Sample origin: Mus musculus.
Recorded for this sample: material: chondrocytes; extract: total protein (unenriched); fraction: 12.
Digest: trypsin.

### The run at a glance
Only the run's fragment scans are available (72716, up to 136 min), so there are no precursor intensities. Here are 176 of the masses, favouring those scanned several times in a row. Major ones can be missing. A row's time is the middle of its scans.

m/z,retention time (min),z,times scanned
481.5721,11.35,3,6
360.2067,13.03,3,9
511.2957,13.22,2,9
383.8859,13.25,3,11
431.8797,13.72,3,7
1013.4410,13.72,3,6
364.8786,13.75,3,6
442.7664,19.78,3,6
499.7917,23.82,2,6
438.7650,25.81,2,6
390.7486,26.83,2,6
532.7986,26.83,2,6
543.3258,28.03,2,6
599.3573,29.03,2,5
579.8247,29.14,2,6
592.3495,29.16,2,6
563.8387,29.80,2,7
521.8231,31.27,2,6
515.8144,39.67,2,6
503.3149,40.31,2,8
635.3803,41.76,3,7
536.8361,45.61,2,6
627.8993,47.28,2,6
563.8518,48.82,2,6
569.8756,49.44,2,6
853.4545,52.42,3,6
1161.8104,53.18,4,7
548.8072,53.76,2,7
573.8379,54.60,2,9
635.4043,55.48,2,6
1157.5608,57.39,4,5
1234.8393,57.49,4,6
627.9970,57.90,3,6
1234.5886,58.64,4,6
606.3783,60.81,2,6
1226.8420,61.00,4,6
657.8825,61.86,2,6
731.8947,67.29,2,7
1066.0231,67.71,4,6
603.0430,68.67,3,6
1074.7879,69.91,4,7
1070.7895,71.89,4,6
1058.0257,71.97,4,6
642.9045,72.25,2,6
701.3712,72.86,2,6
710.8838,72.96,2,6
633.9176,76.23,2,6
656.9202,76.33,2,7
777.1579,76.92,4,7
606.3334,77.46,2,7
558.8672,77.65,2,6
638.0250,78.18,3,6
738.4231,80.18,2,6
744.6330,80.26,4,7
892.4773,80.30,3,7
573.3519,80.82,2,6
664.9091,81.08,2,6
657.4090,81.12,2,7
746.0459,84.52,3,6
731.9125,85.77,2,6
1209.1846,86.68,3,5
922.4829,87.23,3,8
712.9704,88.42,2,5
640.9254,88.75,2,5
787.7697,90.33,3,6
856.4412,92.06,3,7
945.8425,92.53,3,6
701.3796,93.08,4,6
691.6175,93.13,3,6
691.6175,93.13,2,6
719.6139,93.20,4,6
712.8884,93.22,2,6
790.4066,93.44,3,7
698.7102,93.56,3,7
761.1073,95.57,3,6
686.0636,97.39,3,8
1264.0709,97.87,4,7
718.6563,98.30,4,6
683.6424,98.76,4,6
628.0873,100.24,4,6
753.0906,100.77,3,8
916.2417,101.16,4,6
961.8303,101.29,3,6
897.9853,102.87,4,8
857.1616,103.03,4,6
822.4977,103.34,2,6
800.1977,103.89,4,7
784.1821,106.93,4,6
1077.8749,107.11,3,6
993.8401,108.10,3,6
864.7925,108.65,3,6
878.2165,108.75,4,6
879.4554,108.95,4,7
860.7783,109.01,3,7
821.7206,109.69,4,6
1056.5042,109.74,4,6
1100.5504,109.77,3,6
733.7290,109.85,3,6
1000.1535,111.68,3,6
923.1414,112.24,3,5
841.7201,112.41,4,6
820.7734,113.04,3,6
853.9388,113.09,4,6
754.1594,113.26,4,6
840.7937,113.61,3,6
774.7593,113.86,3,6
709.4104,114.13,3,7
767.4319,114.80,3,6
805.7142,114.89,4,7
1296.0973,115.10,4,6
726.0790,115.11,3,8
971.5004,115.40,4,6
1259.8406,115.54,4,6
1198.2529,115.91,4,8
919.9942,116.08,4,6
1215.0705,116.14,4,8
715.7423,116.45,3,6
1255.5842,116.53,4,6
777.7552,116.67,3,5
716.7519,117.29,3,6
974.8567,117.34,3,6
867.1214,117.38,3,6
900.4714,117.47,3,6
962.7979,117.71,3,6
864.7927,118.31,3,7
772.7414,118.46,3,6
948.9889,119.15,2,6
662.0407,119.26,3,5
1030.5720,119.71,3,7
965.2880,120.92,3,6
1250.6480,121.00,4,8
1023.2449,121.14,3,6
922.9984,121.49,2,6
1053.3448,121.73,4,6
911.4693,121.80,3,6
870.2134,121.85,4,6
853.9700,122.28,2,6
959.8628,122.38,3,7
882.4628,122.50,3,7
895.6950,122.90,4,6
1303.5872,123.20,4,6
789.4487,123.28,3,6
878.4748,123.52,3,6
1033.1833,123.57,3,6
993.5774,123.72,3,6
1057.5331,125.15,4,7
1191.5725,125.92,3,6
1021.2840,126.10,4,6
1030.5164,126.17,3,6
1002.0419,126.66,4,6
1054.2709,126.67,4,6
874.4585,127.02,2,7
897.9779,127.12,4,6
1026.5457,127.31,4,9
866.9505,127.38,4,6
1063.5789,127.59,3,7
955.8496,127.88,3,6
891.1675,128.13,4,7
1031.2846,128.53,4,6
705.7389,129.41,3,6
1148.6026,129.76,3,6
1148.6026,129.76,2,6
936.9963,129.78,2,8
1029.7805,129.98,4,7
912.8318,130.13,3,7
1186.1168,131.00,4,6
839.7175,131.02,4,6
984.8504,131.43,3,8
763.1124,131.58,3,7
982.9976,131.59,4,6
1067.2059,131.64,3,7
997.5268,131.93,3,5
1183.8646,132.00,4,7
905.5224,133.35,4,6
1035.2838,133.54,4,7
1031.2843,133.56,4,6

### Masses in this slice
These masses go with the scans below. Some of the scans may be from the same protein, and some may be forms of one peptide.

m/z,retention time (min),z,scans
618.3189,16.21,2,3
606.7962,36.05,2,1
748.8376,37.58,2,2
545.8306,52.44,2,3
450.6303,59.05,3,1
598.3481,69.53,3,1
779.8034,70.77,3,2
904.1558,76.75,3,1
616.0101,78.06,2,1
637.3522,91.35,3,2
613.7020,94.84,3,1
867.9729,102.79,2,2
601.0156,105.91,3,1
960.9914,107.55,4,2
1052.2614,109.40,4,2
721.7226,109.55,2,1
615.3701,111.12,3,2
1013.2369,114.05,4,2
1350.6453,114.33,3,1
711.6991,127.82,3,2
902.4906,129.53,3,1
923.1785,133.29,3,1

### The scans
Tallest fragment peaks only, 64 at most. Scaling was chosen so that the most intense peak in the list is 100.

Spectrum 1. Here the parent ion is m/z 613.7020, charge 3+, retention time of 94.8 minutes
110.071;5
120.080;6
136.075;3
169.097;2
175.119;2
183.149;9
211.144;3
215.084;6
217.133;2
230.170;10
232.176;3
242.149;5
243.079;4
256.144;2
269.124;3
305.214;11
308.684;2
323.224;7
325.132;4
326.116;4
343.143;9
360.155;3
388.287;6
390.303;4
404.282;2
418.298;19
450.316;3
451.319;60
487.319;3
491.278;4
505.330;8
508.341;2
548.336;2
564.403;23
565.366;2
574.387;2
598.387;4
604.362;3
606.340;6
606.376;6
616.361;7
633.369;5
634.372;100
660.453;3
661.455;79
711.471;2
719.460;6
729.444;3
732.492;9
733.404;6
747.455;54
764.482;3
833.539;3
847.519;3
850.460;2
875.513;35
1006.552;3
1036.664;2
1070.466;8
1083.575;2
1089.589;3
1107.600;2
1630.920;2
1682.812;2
Putative IDs:
- [TMTpro]-ISEIQMTAPLK[TMTpro] (99%)
Protein: Dystonin (Dst, Q91ZU6)
Assigned peaks: {"451.319": "y1", "564.403": "y2", "661.455": "y3", "732.492": "y4", "833.539": "y5", "418.298": "b1", "505.330": "b2", "634.372": "b3", "747.455": "b4", "875.513": "b5", "1006.552": "b6", "1107.600": "b7", "487.319": "b2-H2O", "616.361": "b3-H2O", "729.444": "b4-H2O", "1089.589": "b7-H2O", "390.303": "a1", "606.376": "a3", "719.460": "a4", "847.519": "a5", "169.097": "int AP", "183.149": "int PL-CO", "211.144": "int PL", "242.149": "int IQ", "305.214": "whole tag"}

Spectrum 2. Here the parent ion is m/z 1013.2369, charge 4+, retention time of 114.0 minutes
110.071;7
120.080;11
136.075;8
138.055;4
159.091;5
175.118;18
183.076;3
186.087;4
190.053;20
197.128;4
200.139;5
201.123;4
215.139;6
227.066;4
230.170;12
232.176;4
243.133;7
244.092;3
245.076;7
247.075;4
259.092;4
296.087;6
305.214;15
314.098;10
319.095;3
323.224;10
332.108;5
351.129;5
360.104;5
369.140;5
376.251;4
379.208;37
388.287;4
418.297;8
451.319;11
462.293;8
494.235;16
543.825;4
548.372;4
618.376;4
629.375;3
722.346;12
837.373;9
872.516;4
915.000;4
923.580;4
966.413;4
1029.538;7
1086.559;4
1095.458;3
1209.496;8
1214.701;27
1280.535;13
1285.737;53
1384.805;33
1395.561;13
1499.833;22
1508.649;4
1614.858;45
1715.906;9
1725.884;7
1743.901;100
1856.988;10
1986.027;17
Putative IDs:
- [TMTpro]-K[TMTpro]ADYQAVDDEIEANIEEIDANEEDIDDGFR (99%)
Protein: Calpain-2 catalytic subunit (Capn2, O08529)
Assigned peaks: {"175.118": "y1", "379.208": "y3", "494.235": "y4", "722.346": "y6", "837.373": "y7", "966.413": "y8", "1095.458": "y9", "1209.496": "y10", "1280.535": "y11", "1395.561": "y12", "1508.649": "y13", "923.580": "b3", "462.293": "b3²⁺", "543.825": "b4²⁺", "1214.701": "b5", "1285.737": "b6", "1384.805": "b7", "1499.833": "b8", "1614.858": "b9", "1743.901": "b10", "1856.988": "b11", "1986.027": "b12", "1725.884": "b10-H2O", "1715.906": "a10", "186.087": "int AN", "215.139": "int EI-CO", "227.066": "int DE-H2O", "243.133": "int EI", "244.092": "int NE", "245.076": "int DE", "259.092": "int EE", "360.104": "int DDE", "120.080": "Imm-F", "136.075": "Imm-Y", "305.214": "whole tag"}

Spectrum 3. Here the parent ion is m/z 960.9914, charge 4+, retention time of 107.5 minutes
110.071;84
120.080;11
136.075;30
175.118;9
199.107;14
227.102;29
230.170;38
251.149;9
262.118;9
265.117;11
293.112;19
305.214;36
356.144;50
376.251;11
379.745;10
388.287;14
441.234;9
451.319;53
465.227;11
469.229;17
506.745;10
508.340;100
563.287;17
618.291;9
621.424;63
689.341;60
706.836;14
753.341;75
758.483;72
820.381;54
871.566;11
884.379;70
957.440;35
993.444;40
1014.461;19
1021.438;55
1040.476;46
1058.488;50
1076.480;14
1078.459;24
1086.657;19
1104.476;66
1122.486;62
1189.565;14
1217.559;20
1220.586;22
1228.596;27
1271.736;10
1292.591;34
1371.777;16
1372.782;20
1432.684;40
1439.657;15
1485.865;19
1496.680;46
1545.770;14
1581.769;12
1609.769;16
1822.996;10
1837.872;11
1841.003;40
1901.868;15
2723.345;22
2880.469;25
Putative IDs:
- [TMTpro]-M[Oxidation]GEDMHTIGFGIYEVPEELTGQTNIHLGK[TMTpro] (90%)
- [TMTpro]-MGEDM[Oxidation]HTIGFGIYEVPEELTGQTNIHLGK[TMTpro] (5%)
Localization is not certain.
Protein: Calpain-2 catalytic subunit (Capn2, O08529)
Assigned peaks, assuming the first: {"451.319": "y1", "508.340": "y2", "621.424": "y3", "758.483": "y4", "379.745": "y4²⁺", "871.566": "y5", "1086.657": "y7", "1271.736": "y9", "1372.782": "y10", "1485.865": "y11", "1841.003": "y14", "753.341": "b4", "884.379": "b5", "1021.438": "b6", "1122.486": "b7", "618.291": "b8²⁺", "1292.591": "b9", "1439.657": "b10", "1496.680": "b11", "1609.769": "b12", "1901.868": "b14", "1822.996": "y14-H2O", "689.341": "b4-CH4SO", "820.381": "b5-CH4SO", "957.440": "b6-CH4SO", "1058.488": "b7-CH4SO", "1104.476": "b7-H2O", "1217.559": "b8-H2O", "1228.596": "b9-CH4SO", "1432.684": "b11-CH4SO", "1545.770": "b12-CH4SO", "1837.872": "b14-CH4SO", "993.444": "a6", "1581.769": "a12", "199.107": "int PE-CO", "227.102": "int PE", "251.149": "int IH", "262.118": "int GFG", "265.117": "int YE-CO", "293.112": "int YE", "356.144": "int PEE", "469.229": "int PEEL", "110.071": "Imm-H", "120.080": "Imm-F", "136.075": "Imm-Y", "305.214": "whole tag"}

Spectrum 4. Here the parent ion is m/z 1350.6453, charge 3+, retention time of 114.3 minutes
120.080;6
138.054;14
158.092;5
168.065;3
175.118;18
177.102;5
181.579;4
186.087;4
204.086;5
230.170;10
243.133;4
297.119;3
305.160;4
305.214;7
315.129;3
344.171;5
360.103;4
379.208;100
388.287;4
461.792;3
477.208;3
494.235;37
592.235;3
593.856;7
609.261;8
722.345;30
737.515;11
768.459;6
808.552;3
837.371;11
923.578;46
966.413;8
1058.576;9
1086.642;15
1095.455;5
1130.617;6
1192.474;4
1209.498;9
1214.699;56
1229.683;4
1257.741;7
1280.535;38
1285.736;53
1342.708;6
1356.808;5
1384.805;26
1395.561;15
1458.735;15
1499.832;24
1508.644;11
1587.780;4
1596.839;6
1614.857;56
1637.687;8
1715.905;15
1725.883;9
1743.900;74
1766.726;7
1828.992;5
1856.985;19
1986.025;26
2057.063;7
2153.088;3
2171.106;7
Same neutral mass as scan 2, in a different charge state and at about the same time. Shared peaks include scan 2's y6, y7, y8, y9, y10, y11, y12 and y13.
Putative IDs:
- [TMTpro]-K[TMTpro]ADYQAVDDEIEANIEEIDANEEDIDDGFR (99%)
Protein: Calpain-2 catalytic subunit (Capn2, O08529)
Assigned peaks: {"175.118": "y1", "379.208": "y3", "494.235": "y4", "609.261": "y5", "722.345": "y6", "837.371": "y7", "966.413": "y8", "1095.455": "y9", "1209.498": "y10", "1280.535": "y11", "1395.561": "y12", "1508.644": "y13", "1637.687": "y14", "1766.726": "y15", "737.515": "b1", "808.552": "b2", "923.578": "b3", "1086.642": "b4", "1214.699": "b5", "1285.736": "b6", "1384.805": "b7", "1499.832": "b8", "1614.857": "b9", "1743.900": "b10", "1856.985": "b11", "1986.025": "b12", "2057.063": "b13", "2171.106": "b14", "158.092": "y1-NH3", "305.160": "y2-NH3", "477.208": "y4-NH3", "592.235": "y5-NH3", "1192.474": "y10-NH3", "1596.839": "b9-H2O", "1725.883": "b10-H2O", "2153.088": "b14-H2O", "1257.741": "a6", "1356.808": "a7", "1715.905": "a10", "1828.992": "a11", "186.087": "int AN", "243.133": "int EI", "297.119": "int EAN-H2O", "315.129": "int EAN", "360.103": "int DDE", "120.080": "Imm-F", "305.214": "whole tag"}

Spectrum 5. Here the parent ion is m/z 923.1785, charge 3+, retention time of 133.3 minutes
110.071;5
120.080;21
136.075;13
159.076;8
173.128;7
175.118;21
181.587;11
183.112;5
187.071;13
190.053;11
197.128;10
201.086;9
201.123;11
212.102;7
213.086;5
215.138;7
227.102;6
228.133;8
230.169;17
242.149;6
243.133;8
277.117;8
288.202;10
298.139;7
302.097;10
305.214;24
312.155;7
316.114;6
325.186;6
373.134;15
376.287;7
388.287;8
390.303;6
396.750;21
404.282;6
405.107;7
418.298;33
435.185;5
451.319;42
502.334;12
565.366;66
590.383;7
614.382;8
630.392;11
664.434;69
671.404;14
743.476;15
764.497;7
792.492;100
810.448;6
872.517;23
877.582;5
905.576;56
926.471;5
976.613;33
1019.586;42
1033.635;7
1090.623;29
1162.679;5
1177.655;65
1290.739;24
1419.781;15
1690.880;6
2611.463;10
Putative IDs:
- [TMTpro]-LFVQLAGEDAEISAFELQTILR (99%)
Protein: Calpain-2 catalytic subunit (Capn2, O08529)
Assigned peaks: {"175.118": "y1", "288.202": "y2", "502.334": "y4", "630.392": "y5", "743.476": "y6", "872.517": "y7", "1019.586": "y8", "1090.623": "y9", "1177.655": "y10", "1290.739": "y11", "1419.781": "y12", "418.298": "b1", "565.366": "b2", "664.434": "b3", "792.492": "b4", "905.576": "b5", "976.613": "b6", "1033.635": "b7", "1162.679": "b8", "390.303": "a1", "764.497": "a4", "877.582": "a5", "159.076": "int SA", "173.128": "int IS-CO", "183.112": "int IS-H2O", "187.071": "int GE", "197.128": "int TI-H2O", "201.086": "int AE", "201.123": "int IS", "215.138": "int TI", "228.133": "int VQ", "242.149": "int QL", "243.133": "int EI", "277.117": "int FE", "302.097": "int GED", "316.114": "int EDA", "373.134": "int AGED", "435.185": "int SAFE", "120.080": "Imm-F", "305.214": "whole tag"}

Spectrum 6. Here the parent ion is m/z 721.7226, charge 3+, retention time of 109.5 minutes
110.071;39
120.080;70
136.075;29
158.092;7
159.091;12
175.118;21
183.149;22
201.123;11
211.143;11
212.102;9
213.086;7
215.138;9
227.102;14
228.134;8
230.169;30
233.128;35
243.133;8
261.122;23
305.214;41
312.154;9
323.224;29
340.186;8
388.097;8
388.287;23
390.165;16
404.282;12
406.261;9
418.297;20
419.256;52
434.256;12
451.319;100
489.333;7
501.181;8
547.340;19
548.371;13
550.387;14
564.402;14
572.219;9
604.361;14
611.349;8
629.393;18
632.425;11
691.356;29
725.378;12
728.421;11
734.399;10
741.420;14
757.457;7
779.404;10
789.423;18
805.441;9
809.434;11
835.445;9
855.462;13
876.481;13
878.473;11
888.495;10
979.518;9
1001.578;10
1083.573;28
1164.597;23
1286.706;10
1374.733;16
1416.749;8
Putative IDs:
- [TMTpro]-NPLC[Carbamidomethyl]PLGQTVQSELFR (99%)
Protein: Trafficking protein particle complex subunit 1 (Trappc1, Q5NCF2)
Assigned peaks: {"175.118": "y1", "779.404": "y6", "878.473": "y7", "979.518": "y8", "1164.597": "y10", "1374.733": "y12", "419.256": "b1", "629.393": "b3", "789.423": "b4", "158.092": "y1-NH3", "120.080": "Imm-F", "305.214": "whole tag"}

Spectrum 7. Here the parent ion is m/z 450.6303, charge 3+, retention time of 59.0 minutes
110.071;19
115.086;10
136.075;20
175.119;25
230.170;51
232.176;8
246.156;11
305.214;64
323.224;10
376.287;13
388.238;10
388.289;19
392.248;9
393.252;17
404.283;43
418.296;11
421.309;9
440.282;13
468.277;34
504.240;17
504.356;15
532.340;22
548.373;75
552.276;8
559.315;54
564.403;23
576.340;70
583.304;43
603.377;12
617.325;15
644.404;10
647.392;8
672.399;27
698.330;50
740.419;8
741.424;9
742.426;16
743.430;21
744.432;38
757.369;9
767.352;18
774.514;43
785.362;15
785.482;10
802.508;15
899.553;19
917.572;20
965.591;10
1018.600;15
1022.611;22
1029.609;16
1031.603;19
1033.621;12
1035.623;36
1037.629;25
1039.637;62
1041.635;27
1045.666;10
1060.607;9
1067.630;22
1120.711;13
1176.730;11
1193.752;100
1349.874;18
Putative IDs: none found

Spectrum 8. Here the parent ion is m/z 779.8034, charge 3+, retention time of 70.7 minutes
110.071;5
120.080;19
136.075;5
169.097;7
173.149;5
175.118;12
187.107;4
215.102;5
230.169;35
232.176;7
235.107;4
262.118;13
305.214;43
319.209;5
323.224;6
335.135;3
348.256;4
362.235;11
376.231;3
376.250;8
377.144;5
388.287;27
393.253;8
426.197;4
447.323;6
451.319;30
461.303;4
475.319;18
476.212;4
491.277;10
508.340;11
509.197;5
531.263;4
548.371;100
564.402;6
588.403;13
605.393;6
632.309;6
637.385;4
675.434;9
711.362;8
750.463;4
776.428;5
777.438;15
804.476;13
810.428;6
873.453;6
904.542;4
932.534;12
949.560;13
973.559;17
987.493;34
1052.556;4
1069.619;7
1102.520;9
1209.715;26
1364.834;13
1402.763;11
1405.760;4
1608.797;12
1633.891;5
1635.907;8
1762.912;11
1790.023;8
Putative IDs:
- [TMTpro]-GLLSEQK[TMTpro]PVGGDPK[TMTpro] (99%)
Protein: Dystonin (Dst, Q91ZU6)
Assigned peaks: {"451.319": "y1", "548.371": "y2", "777.438": "y5", "973.559": "y7", "362.235": "b1", "475.319": "b2", "588.403": "b3", "675.434": "b4", "804.476": "b5", "932.534": "b6", "1364.834": "b7", "1790.023": "b12", "447.323": "a2", "904.542": "a6", "426.197": "int PVGGD", "305.214": "whole tag"}
Looks chimeric with: [TMTpro]-ADGYVLEGK[TMTpro]/2 at m/z 780.45, with b2 491.277, y2 508.340, y3 637.385, b4 711.362, y4 750.463, b5 810.428, b7 1052.556, y7 1069.619

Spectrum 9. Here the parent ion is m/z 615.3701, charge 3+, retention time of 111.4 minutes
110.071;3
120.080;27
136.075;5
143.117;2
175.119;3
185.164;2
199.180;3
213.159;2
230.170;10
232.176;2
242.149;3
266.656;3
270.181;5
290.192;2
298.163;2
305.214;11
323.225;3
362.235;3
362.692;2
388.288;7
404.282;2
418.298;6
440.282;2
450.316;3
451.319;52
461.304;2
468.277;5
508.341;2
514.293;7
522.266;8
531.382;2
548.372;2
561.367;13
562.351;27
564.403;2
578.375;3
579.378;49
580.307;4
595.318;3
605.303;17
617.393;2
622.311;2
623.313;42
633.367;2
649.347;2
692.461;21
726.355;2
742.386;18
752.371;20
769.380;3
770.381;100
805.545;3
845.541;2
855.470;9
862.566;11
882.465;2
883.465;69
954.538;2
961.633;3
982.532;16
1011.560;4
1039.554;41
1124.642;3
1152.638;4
Putative IDs:
- [TMTpro]-GC[Carbamidomethyl]TFLVGLIQK[TMTpro] (99%)
Protein: Calpain-2 catalytic subunit (Capn2, O08529)
Assigned peaks: {"451.319": "y1", "579.378": "y2", "290.192": "y2²⁺", "692.461": "y3", "805.545": "y4", "862.566": "y5", "961.633": "y6", "362.235": "b1", "522.266": "b2", "623.313": "b3", "770.381": "b4", "883.465": "b5", "982.532": "b6", "1039.554": "b7", "1152.638": "b8", "561.367": "y2-H2O", "562.351": "y2-NH3", "845.541": "y5-NH3", "605.303": "b3-H2O", "752.371": "b4-H2O", "595.318": "a3", "742.386": "a4", "855.470": "a5", "954.538": "a6", "1011.560": "a7", "1124.642": "a8", "185.164": "int LV-CO", "213.159": "int LV", "242.149": "int IQ", "270.181": "int LVG", "120.080": "Imm-F", "305.214": "whole tag"}

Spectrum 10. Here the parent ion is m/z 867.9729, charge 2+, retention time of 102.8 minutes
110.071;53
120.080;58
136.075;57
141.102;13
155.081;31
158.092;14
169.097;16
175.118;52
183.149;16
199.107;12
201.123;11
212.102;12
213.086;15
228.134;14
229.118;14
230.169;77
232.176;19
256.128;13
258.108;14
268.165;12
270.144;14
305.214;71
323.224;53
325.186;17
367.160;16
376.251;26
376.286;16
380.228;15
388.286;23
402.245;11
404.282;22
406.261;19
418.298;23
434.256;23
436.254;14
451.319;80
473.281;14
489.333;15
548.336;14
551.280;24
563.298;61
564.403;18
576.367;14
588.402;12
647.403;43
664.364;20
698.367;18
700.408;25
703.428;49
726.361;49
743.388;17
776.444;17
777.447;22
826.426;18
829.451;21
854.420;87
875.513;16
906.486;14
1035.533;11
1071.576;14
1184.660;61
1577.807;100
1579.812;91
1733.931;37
Putative IDs:
- [TMTpro]-MDLLEEQVAGAVR (99%)
Protein: EMILIN-1 (Emilin1, Q99K41)
Assigned peaks: {"175.118": "y1", "402.245": "y4", "473.281": "y5", "700.408": "y7", "829.451": "y8", "1071.576": "y10", "1184.660": "y11", "436.254": "b1", "551.280": "b2", "664.364": "b3", "777.447": "b4", "906.486": "b5", "1035.533": "b6", "158.092": "y1-NH3", "305.214": "whole tag"}

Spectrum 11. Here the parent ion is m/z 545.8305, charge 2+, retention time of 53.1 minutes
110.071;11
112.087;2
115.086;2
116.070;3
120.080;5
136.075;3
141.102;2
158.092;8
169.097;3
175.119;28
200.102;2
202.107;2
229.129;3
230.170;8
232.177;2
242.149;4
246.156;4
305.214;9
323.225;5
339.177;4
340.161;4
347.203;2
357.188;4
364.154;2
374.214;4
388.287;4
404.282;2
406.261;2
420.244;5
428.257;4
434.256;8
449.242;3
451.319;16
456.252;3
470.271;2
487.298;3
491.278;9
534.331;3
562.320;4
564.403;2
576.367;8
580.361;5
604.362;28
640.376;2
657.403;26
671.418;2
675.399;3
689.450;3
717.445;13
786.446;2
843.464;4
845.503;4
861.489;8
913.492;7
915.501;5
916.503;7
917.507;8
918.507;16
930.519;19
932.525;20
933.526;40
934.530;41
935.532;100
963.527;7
Putative IDs:
- [TMTpro]-EGLLQAR (95%)
Protein: EMILIN-1 (Emilin1, Q99K41) (or a close relative)
Assigned peaks: {"175.119": "y1", "246.156": "y2", "374.214": "y3", "487.298": "y4", "657.403": "y6", "434.256": "b1", "491.278": "b2", "604.362": "b3", "717.445": "b4", "845.503": "b5", "158.092": "y1-NH3", "229.129": "y2-NH3", "357.188": "y3-NH3", "470.271": "y4-NH3", "640.376": "y6-NH3", "406.261": "a1", "576.367": "a3", "689.450": "a4", "112.087": "Imm-R-NH3", "305.214": "whole tag"}

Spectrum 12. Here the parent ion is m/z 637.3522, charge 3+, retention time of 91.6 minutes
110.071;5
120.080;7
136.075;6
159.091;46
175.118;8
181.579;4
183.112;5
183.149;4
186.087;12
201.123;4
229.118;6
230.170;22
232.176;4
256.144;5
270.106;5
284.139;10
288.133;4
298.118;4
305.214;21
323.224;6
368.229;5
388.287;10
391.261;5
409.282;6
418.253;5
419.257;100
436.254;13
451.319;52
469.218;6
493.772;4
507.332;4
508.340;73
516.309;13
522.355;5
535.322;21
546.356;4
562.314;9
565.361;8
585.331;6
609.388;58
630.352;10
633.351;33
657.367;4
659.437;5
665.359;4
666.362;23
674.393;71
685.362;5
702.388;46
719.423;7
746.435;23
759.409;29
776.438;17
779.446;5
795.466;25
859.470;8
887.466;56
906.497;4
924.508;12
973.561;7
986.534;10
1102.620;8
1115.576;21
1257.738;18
Putative IDs:
- [TMTpro]-NPWGQVEWTGK[TMTpro] (99%)
Protein: Calpain-2 catalytic subunit (Capn2, O08529)
Assigned peaks: {"451.319": "y1", "508.340": "y2", "609.388": "y3", "795.466": "y4", "924.508": "y5", "419.257": "b1", "516.309": "b2", "702.388": "b3", "759.409": "b4", "887.466": "b5", "986.534": "b6", "1115.576": "b7", "906.497": "y5-H2O", "685.362": "b3-NH3", "391.261": "a1", "674.393": "a3", "859.470": "a5", "186.087": "int GQ", "201.123": "int VE-CO", "229.118": "int VE", "256.144": "int PW-CO", "284.139": "int PW", "288.133": "int WT", "469.218": "int PWGQ", "159.091": "Imm-W", "305.214": "whole tag"}

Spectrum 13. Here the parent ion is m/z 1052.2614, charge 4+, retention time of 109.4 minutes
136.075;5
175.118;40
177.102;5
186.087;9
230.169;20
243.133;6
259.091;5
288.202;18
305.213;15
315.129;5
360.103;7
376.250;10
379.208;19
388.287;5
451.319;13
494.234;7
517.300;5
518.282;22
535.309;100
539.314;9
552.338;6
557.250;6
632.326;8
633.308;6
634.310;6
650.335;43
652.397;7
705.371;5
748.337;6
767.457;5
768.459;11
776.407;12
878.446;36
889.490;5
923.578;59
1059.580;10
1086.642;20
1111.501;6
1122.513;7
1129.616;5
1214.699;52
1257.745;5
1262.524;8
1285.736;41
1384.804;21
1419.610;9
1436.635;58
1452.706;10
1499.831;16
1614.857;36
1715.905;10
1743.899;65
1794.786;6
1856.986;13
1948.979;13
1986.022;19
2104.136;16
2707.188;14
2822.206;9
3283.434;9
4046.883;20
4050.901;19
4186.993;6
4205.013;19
Against scan 2, the neutral mass is about 156.10 Da heavier. Shared peaks include scan 2's b6, b7, b8, b9, b10, b11, b12 and y1. Moved by the same mass: scan 2's y3 to 535.309 (y4 here), y4 to 650.335 (y5 here), y6 to 878.446 (y7 here), y8 to 1122.513 (y9 here), y11 to 1436.635 (y12 here).
Putative IDs:
- [TMTpro]-K[TMTpro]ADYQAVDDEIEANIEEIDANEEDIDDGFRR (98%)
Protein: Calpain-2 catalytic subunit (Capn2, O08529)
Assigned peaks: {"175.118": "y1", "535.309": "y4", "650.335": "y5", "878.446": "y7", "1122.513": "y9", "1436.635": "y12", "2707.188": "y23", "2822.206": "y24", "3283.434": "y28", "923.578": "b3", "1086.642": "b4", "1214.699": "b5", "1285.736": "b6", "1384.804": "b7", "1499.831": "b8", "1614.857": "b9", "1743.899": "b10", "1856.986": "b11", "1986.022": "b12", "517.300": "y4-H2O", "518.282": "y4-NH3", "632.326": "y5-H2O", "633.308": "y5-NH3", "748.337": "y6-NH3", "1419.610": "y12-NH3", "1257.745": "a6", "1715.905": "a10", "186.087": "int AN", "243.133": "int EI", "259.091": "int EE", "315.129": "int EAN", "360.103": "int DDE", "136.075": "Imm-Y", "305.213": "whole tag"}

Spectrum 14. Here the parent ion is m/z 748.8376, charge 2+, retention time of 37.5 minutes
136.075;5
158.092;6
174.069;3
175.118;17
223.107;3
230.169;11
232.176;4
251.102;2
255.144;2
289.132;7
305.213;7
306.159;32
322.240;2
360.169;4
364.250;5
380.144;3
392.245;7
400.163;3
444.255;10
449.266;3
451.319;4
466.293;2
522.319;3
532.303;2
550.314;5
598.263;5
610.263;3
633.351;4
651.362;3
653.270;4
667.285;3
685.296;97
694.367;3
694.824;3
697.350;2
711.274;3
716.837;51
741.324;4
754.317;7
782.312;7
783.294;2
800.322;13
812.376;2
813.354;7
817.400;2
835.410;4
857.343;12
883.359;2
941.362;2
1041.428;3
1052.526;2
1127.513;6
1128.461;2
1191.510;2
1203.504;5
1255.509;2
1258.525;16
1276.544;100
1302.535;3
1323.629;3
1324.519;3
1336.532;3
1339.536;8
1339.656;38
Putative IDs:
- [TMTpro]-SGTM[Oxidation]N[Deamidated]SYEMR (99%)
Protein: Calpain-2 catalytic subunit (Capn2, O08529)
Assigned peaks: {"175.118": "y1", "306.159": "y2", "598.263": "y4", "685.296": "y5", "800.322": "y6", "392.245": "b1", "449.266": "b2", "550.314": "b3", "697.350": "b4", "812.376": "b5", "1191.510": "b8", "158.092": "y1-NH3", "289.132": "y2-NH3", "667.285": "y5-H2O", "782.312": "y6-H2O", "783.294": "y6-NH3", "883.359": "y7-CH4SO", "1041.428": "y9-CH4SO", "532.303": "b3-H2O", "633.351": "b4-CH4SO", "835.410": "b6-CH4SO", "1127.513": "b8-CH4SO", "364.250": "a1", "522.319": "a3", "716.837": "p-CH4SO²⁺", "380.144": "int SYE", "136.075": "Imm-Y", "305.213": "whole tag"}

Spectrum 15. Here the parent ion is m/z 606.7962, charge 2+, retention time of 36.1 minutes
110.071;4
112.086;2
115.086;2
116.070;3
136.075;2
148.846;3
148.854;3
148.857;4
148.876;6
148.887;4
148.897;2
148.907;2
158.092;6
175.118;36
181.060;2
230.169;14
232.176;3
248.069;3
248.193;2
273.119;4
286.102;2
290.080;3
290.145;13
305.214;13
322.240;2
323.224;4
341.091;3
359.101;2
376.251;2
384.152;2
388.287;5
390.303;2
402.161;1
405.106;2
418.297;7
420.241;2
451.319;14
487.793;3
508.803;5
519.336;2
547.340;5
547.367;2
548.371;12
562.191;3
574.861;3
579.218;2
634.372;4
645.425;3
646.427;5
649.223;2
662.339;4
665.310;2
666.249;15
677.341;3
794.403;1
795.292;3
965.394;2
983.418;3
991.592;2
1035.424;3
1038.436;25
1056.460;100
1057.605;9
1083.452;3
Putative IDs:
- [TMTpro]-LESC[Carbamidomethyl]EDR (99%)
Protein: Dystonin (Dst, Q91ZU6)
Assigned peaks: {"175.118": "y1", "290.145": "y2", "579.218": "y4", "666.249": "y5", "795.292": "y6", "418.297": "b1", "547.340": "b2", "634.372": "b3", "794.403": "b4", "158.092": "y1-NH3", "273.119": "y2-NH3", "402.161": "y3-NH3", "562.191": "y4-NH3", "649.223": "y5-NH3", "390.303": "a1", "405.106": "int C[Carbamidomethyl]ED", "112.086": "Imm-R-NH3", "305.214": "whole tag"}

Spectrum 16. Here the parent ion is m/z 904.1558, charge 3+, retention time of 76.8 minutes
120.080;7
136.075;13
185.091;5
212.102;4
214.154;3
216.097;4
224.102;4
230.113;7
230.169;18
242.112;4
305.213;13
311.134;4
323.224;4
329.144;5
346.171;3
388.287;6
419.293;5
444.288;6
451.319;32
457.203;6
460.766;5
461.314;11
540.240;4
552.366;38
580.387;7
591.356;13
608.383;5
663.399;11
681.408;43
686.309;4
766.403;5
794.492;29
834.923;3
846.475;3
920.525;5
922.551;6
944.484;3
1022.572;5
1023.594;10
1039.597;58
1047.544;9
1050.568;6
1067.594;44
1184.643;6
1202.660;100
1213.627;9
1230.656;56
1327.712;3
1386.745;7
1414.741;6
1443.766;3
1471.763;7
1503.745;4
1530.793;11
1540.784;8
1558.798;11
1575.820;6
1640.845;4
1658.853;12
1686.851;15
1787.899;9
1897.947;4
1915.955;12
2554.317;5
Putative IDs:
- [TMTpro]-RFPASGFYPSGSQTQIETK[TMTpro] selected as M+1 (99%)
Protein: Dystonin (Dst, Q91ZU6)
Assigned peaks: {"451.319": "y1", "552.366": "y2", "681.408": "y3", "794.492": "y4", "922.551": "y5", "1023.594": "y6", "461.314": "b1", "608.383": "b2", "920.525": "b6", "460.766": "b6²⁺", "1067.594": "b7", "1230.656": "b8", "1327.712": "b9", "1414.741": "b10", "1471.763": "b11", "1558.798": "b12", "1686.851": "b13", "1787.899": "b14", "1915.955": "b15", "663.399": "y3-H2O", "591.356": "b2-NH3", "846.475": "b5-NH3", "1050.568": "b7-NH3", "1213.627": "b8-NH3", "1540.784": "b12-H2O", "834.923": "b13-H2O²⁺", "1897.947": "b15-H2O", "580.387": "a2", "1039.597": "a7", "1202.660": "a8", "1386.745": "a10", "1443.766": "a11", "1530.793": "a12", "1658.853": "a13", "185.091": "int PS", "212.102": "int QT-H2O", "216.097": "int SQ", "224.102": "int PSG-H2O", "230.113": "int QT", "242.112": "int PSG", "329.144": "int PSGS", "457.203": "int PSGSQ", "120.080": "Imm-F", "136.075": "Imm-Y", "305.213": "whole tag"}

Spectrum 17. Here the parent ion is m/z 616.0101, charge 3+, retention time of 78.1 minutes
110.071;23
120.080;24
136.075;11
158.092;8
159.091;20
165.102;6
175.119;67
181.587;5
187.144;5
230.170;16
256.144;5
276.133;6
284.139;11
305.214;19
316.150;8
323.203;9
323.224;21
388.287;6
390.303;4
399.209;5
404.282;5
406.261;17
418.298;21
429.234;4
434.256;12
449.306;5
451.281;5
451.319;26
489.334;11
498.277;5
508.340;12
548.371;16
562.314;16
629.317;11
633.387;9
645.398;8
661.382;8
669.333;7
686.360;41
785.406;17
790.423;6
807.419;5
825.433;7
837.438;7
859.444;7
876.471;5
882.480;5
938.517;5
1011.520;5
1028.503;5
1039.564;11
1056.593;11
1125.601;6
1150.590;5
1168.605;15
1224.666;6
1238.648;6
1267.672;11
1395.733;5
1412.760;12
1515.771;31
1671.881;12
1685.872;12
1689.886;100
Putative IDs:
- [TMTpro]-EQVETLRPWIDR (99%)
Protein: Dystonin (Dst, Q91ZU6)
Assigned peaks: {"175.119": "y1", "686.360": "y5", "1056.593": "y8", "1412.760": "y11", "434.256": "b1", "562.314": "b2", "661.382": "b3", "790.423": "b4", "158.092": "y1-NH3", "669.333": "y5-NH3", "825.433": "y6-NH3", "938.517": "y7-NH3", "1039.564": "y8-NH3", "1168.605": "y9-NH3", "1267.672": "y10-NH3", "1395.733": "y11-NH3", "406.261": "a1", "633.387": "a3", "159.091": "Imm-W", "305.214": "whole tag"}

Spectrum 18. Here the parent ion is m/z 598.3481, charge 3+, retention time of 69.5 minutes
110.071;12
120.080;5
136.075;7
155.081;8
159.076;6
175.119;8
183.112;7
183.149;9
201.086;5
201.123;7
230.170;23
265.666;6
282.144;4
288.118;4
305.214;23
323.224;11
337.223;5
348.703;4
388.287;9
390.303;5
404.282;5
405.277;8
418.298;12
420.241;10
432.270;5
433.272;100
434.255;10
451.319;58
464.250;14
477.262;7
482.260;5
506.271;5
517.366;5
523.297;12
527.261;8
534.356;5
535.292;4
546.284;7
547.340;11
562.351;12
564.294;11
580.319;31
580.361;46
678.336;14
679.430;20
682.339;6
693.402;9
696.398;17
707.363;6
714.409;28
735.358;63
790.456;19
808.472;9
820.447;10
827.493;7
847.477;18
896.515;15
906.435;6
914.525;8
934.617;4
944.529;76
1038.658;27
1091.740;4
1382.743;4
Putative IDs:
- [TMTpro]-QPPSISAEVEK[TMTpro] (99%)
Protein: Dystonin (Dst, Q91ZU6)
Assigned peaks: {"451.319": "y1", "580.361": "y2", "679.430": "y3", "808.472": "y4", "433.272": "b1", "714.409": "b4", "827.493": "b5", "914.525": "b6", "562.351": "y2-H2O", "790.456": "y4-H2O", "696.398": "b4-H2O", "896.515": "b6-H2O", "405.277": "a1", "282.144": "int PPS", "288.118": "int SAE", "482.260": "int PPSIS", "305.214": "whole tag"}

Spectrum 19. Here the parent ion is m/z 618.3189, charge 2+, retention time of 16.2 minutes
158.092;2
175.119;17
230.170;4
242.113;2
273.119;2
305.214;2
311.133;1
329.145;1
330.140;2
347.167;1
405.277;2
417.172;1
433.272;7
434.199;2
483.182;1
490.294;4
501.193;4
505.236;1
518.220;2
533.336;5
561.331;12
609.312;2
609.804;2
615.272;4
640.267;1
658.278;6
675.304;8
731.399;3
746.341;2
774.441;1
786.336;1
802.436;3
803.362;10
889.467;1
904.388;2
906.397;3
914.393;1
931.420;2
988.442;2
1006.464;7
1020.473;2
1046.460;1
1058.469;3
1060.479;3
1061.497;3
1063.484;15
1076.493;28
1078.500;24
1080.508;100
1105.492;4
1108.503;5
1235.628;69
Putative IDs:
- [TMTpro]-QQQQEDR (80%)
Protein: EMILIN-1 (Emilin1, Q99K41), if the peptide is right
Assigned peaks: {"175.119": "y1", "675.304": "y5", "803.362": "y6", "433.272": "b1", "561.331": "b2", "158.092": "y1-NH3", "273.119": "y2-NH3", "658.278": "y5-NH3", "786.336": "y6-NH3", "405.277": "a1", "533.336": "a2", "609.312": "p-H2O²⁺", "609.804": "p-NH3²⁺", "1235.628": "p", "305.214": "whole tag"}

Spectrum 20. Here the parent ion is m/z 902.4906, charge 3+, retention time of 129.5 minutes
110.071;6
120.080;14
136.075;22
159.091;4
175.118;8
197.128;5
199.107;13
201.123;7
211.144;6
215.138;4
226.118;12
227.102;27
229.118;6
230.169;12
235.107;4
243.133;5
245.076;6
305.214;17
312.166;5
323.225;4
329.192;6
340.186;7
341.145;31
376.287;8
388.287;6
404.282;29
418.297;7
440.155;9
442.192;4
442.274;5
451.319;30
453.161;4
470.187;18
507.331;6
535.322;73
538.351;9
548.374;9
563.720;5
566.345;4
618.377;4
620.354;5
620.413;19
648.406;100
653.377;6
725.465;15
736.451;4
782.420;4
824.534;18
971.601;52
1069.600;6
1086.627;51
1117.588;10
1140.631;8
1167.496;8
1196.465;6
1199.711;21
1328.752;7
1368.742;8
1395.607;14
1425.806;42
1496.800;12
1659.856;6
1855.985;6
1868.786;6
Putative IDs:
- [TMTpro]-VMIPQDEYPEIN[Deamidated]FVGLLIGPR (99%)
Protein: Splicing factor 1 (Sf1, Q64213)
Assigned peaks: {"175.118": "y1", "329.192": "y3", "442.274": "y4", "725.465": "y7", "824.534": "y8", "971.601": "y9", "1086.627": "y10", "1199.711": "y11", "1328.752": "y12", "1425.806": "y13", "404.282": "b1", "535.322": "b2", "648.406": "b3", "1117.588": "b7", "312.166": "y3-NH3", "1069.600": "y10-NH3", "376.287": "a1", "507.331": "a2", "620.413": "a3", "199.107": "int PE-CO", "201.123": "int IN[Deamidated]-CO", "211.144": "int IP", "215.138": "int EI-CO", "226.118": "int PQ", "227.102": "int PE", "229.118": "int IN[Deamidated]", "243.133": "int EI", "245.076": "int DE", "340.186": "int PEI", "341.145": "int PQD", "470.187": "int PQDE", "120.080": "Imm-F", "136.075": "Imm-Y", "305.214": "whole tag"}

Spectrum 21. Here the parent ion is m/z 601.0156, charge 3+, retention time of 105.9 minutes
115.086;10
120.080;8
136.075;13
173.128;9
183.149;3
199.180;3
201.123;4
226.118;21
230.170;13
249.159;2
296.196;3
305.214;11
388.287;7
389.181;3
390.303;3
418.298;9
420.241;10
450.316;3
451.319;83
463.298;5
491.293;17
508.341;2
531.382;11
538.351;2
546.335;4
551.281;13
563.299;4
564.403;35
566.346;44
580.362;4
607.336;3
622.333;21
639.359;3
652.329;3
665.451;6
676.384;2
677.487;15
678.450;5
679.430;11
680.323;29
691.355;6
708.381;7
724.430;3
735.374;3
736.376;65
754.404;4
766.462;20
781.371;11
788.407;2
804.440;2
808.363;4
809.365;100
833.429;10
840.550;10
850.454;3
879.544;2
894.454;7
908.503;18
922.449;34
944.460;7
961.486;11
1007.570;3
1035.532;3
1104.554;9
Putative IDs:
- [TMTpro]-WMNPQYLIK[TMTpro] (99%)
Protein: Calpain-2 catalytic subunit (Capn2, O08529)
Assigned peaks: {"451.319": "y1", "564.403": "y2", "677.487": "y3", "840.550": "y4", "491.293": "b1", "622.333": "b2", "736.376": "b3", "833.429": "b4", "961.486": "b5", "944.460": "b5-NH3", "463.298": "a1", "708.381": "a3", "389.181": "int PQY", "136.075": "Imm-Y", "305.214": "whole tag"}

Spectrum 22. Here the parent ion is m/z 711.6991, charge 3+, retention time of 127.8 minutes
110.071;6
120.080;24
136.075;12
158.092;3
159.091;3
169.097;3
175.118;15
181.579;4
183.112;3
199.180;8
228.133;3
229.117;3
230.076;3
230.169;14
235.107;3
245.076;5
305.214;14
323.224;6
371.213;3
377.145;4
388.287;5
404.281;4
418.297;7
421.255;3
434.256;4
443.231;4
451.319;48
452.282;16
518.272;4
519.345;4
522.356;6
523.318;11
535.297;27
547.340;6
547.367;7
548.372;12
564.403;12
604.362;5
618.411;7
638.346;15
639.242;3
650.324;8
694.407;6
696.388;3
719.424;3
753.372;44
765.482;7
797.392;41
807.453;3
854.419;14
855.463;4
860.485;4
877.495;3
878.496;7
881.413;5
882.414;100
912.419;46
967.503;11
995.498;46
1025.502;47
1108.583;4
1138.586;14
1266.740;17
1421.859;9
Putative IDs:
- [TMTpro]-FADDELIIDFDNFVR (99%)
Protein: Calpain-2 catalytic subunit (Capn2, O08529)
Assigned peaks: {"175.118": "y1", "421.255": "y3", "535.297": "y4", "650.324": "y5", "797.392": "y6", "912.419": "y7", "1025.502": "y8", "1138.586": "y9", "452.282": "b1", "523.318": "b2", "638.346": "b3", "753.372": "b4", "882.414": "b5", "995.498": "b6", "1108.583": "b7", "158.092": "y1-NH3", "518.272": "y4-NH3", "854.419": "a5", "967.503": "a6", "229.117": "int ID", "230.076": "int DN", "245.076": "int DE", "377.145": "int FDN", "120.080": "Imm-F", "305.214": "whole tag"}

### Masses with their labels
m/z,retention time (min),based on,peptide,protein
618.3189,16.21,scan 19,[TMTpro]-QQQQEDR (uncertain),"Emilin1, if the peptide is right"
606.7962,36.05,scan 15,[TMTpro]-LESC[Carbamidomethyl]EDR,Dst
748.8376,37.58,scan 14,[TMTpro]-SGTM[Oxidation]N[Deamidated]SYEMR,Capn2
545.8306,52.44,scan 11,[TMTpro]-EGLLQAR,Emilin1 (or a close relative)
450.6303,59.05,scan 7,no label,-
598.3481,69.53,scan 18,[TMTpro]-QPPSISAEVEK[TMTpro],Dst
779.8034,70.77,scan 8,[TMTpro]-GLLSEQK[TMTpro]PVGGDPK[TMTpro],Dst
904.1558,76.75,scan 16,[TMTpro]-RFPASGFYPSGSQTQIETK[TMTpro] selected as M+1,Dst
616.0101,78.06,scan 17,[TMTpro]-EQVETLRPWIDR,Dst
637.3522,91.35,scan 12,[TMTpro]-NPWGQVEWTGK[TMTpro],Capn2
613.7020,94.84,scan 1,[TMTpro]-ISEIQMTAPLK[TMTpro],Dst
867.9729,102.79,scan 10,[TMTpro]-MDLLEEQVAGAVR,Emilin1
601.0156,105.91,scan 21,[TMTpro]-WMNPQYLIK[TMTpro],Capn2
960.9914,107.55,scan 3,[TMTpro]-M[Oxidation]GEDMHTIGFGIYEVPEELTGQTNIHLGK[TMTpro] (site uncertain),Capn2
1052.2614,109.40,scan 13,[TMTpro]-K[TMTpro]ADYQAVDDEIEANIEEIDANEEDIDDGFRR,Capn2
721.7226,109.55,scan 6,[TMTpro]-NPLC[Carbamidomethyl]PLGQTVQSELFR,Trappc1
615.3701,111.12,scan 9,[TMTpro]-GC[Carbamidomethyl]TFLVGLIQK[TMTpro],Capn2
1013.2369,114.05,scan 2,[TMTpro]-K[TMTpro]ADYQAVDDEIEANIEEIDANEEDIDDGFR,Capn2
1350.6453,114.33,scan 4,[TMTpro]-K[TMTpro]ADYQAVDDEIEANIEEIDANEEDIDDGFR,Capn2
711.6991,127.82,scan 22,[TMTpro]-FADDELIIDFDNFVR,Capn2
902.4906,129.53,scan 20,[TMTpro]-VMIPQDEYPEIN[Deamidated]FVGLLIGPR,Sf1
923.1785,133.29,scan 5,[TMTpro]-LFVQLAGEDAEISAFELQTILR,Capn2

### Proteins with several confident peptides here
- Scans 1, 8, 15, 16, 17 and 18: 6 peptides of Dystonin (Dst, Q91ZU6). These scans cover residues 660-670, 1078-1084, 4893-4904, 5892-5902, 6220-6233 and 6945-6963 of its 7393 residues.
- Scans 2, 3, 4, 5, 9, 12, 13, 14, 21 and 22: 9 peptides of Calpain-2 catalytic subunit (Capn2, O08529). These scans cover residues 286-296, 382-390, 404-414, 422-450, 506-558, 619-628 and 650-664 of its 700 residues.
- Scans 10 and 11: 2 peptides of EMILIN-1 (Emilin1, Q99K41). These scans cover residues 465-477 and 572-578 of its 1017 residues. 1 of the peptides could also come from a close relative. Scan 19 may belong here too.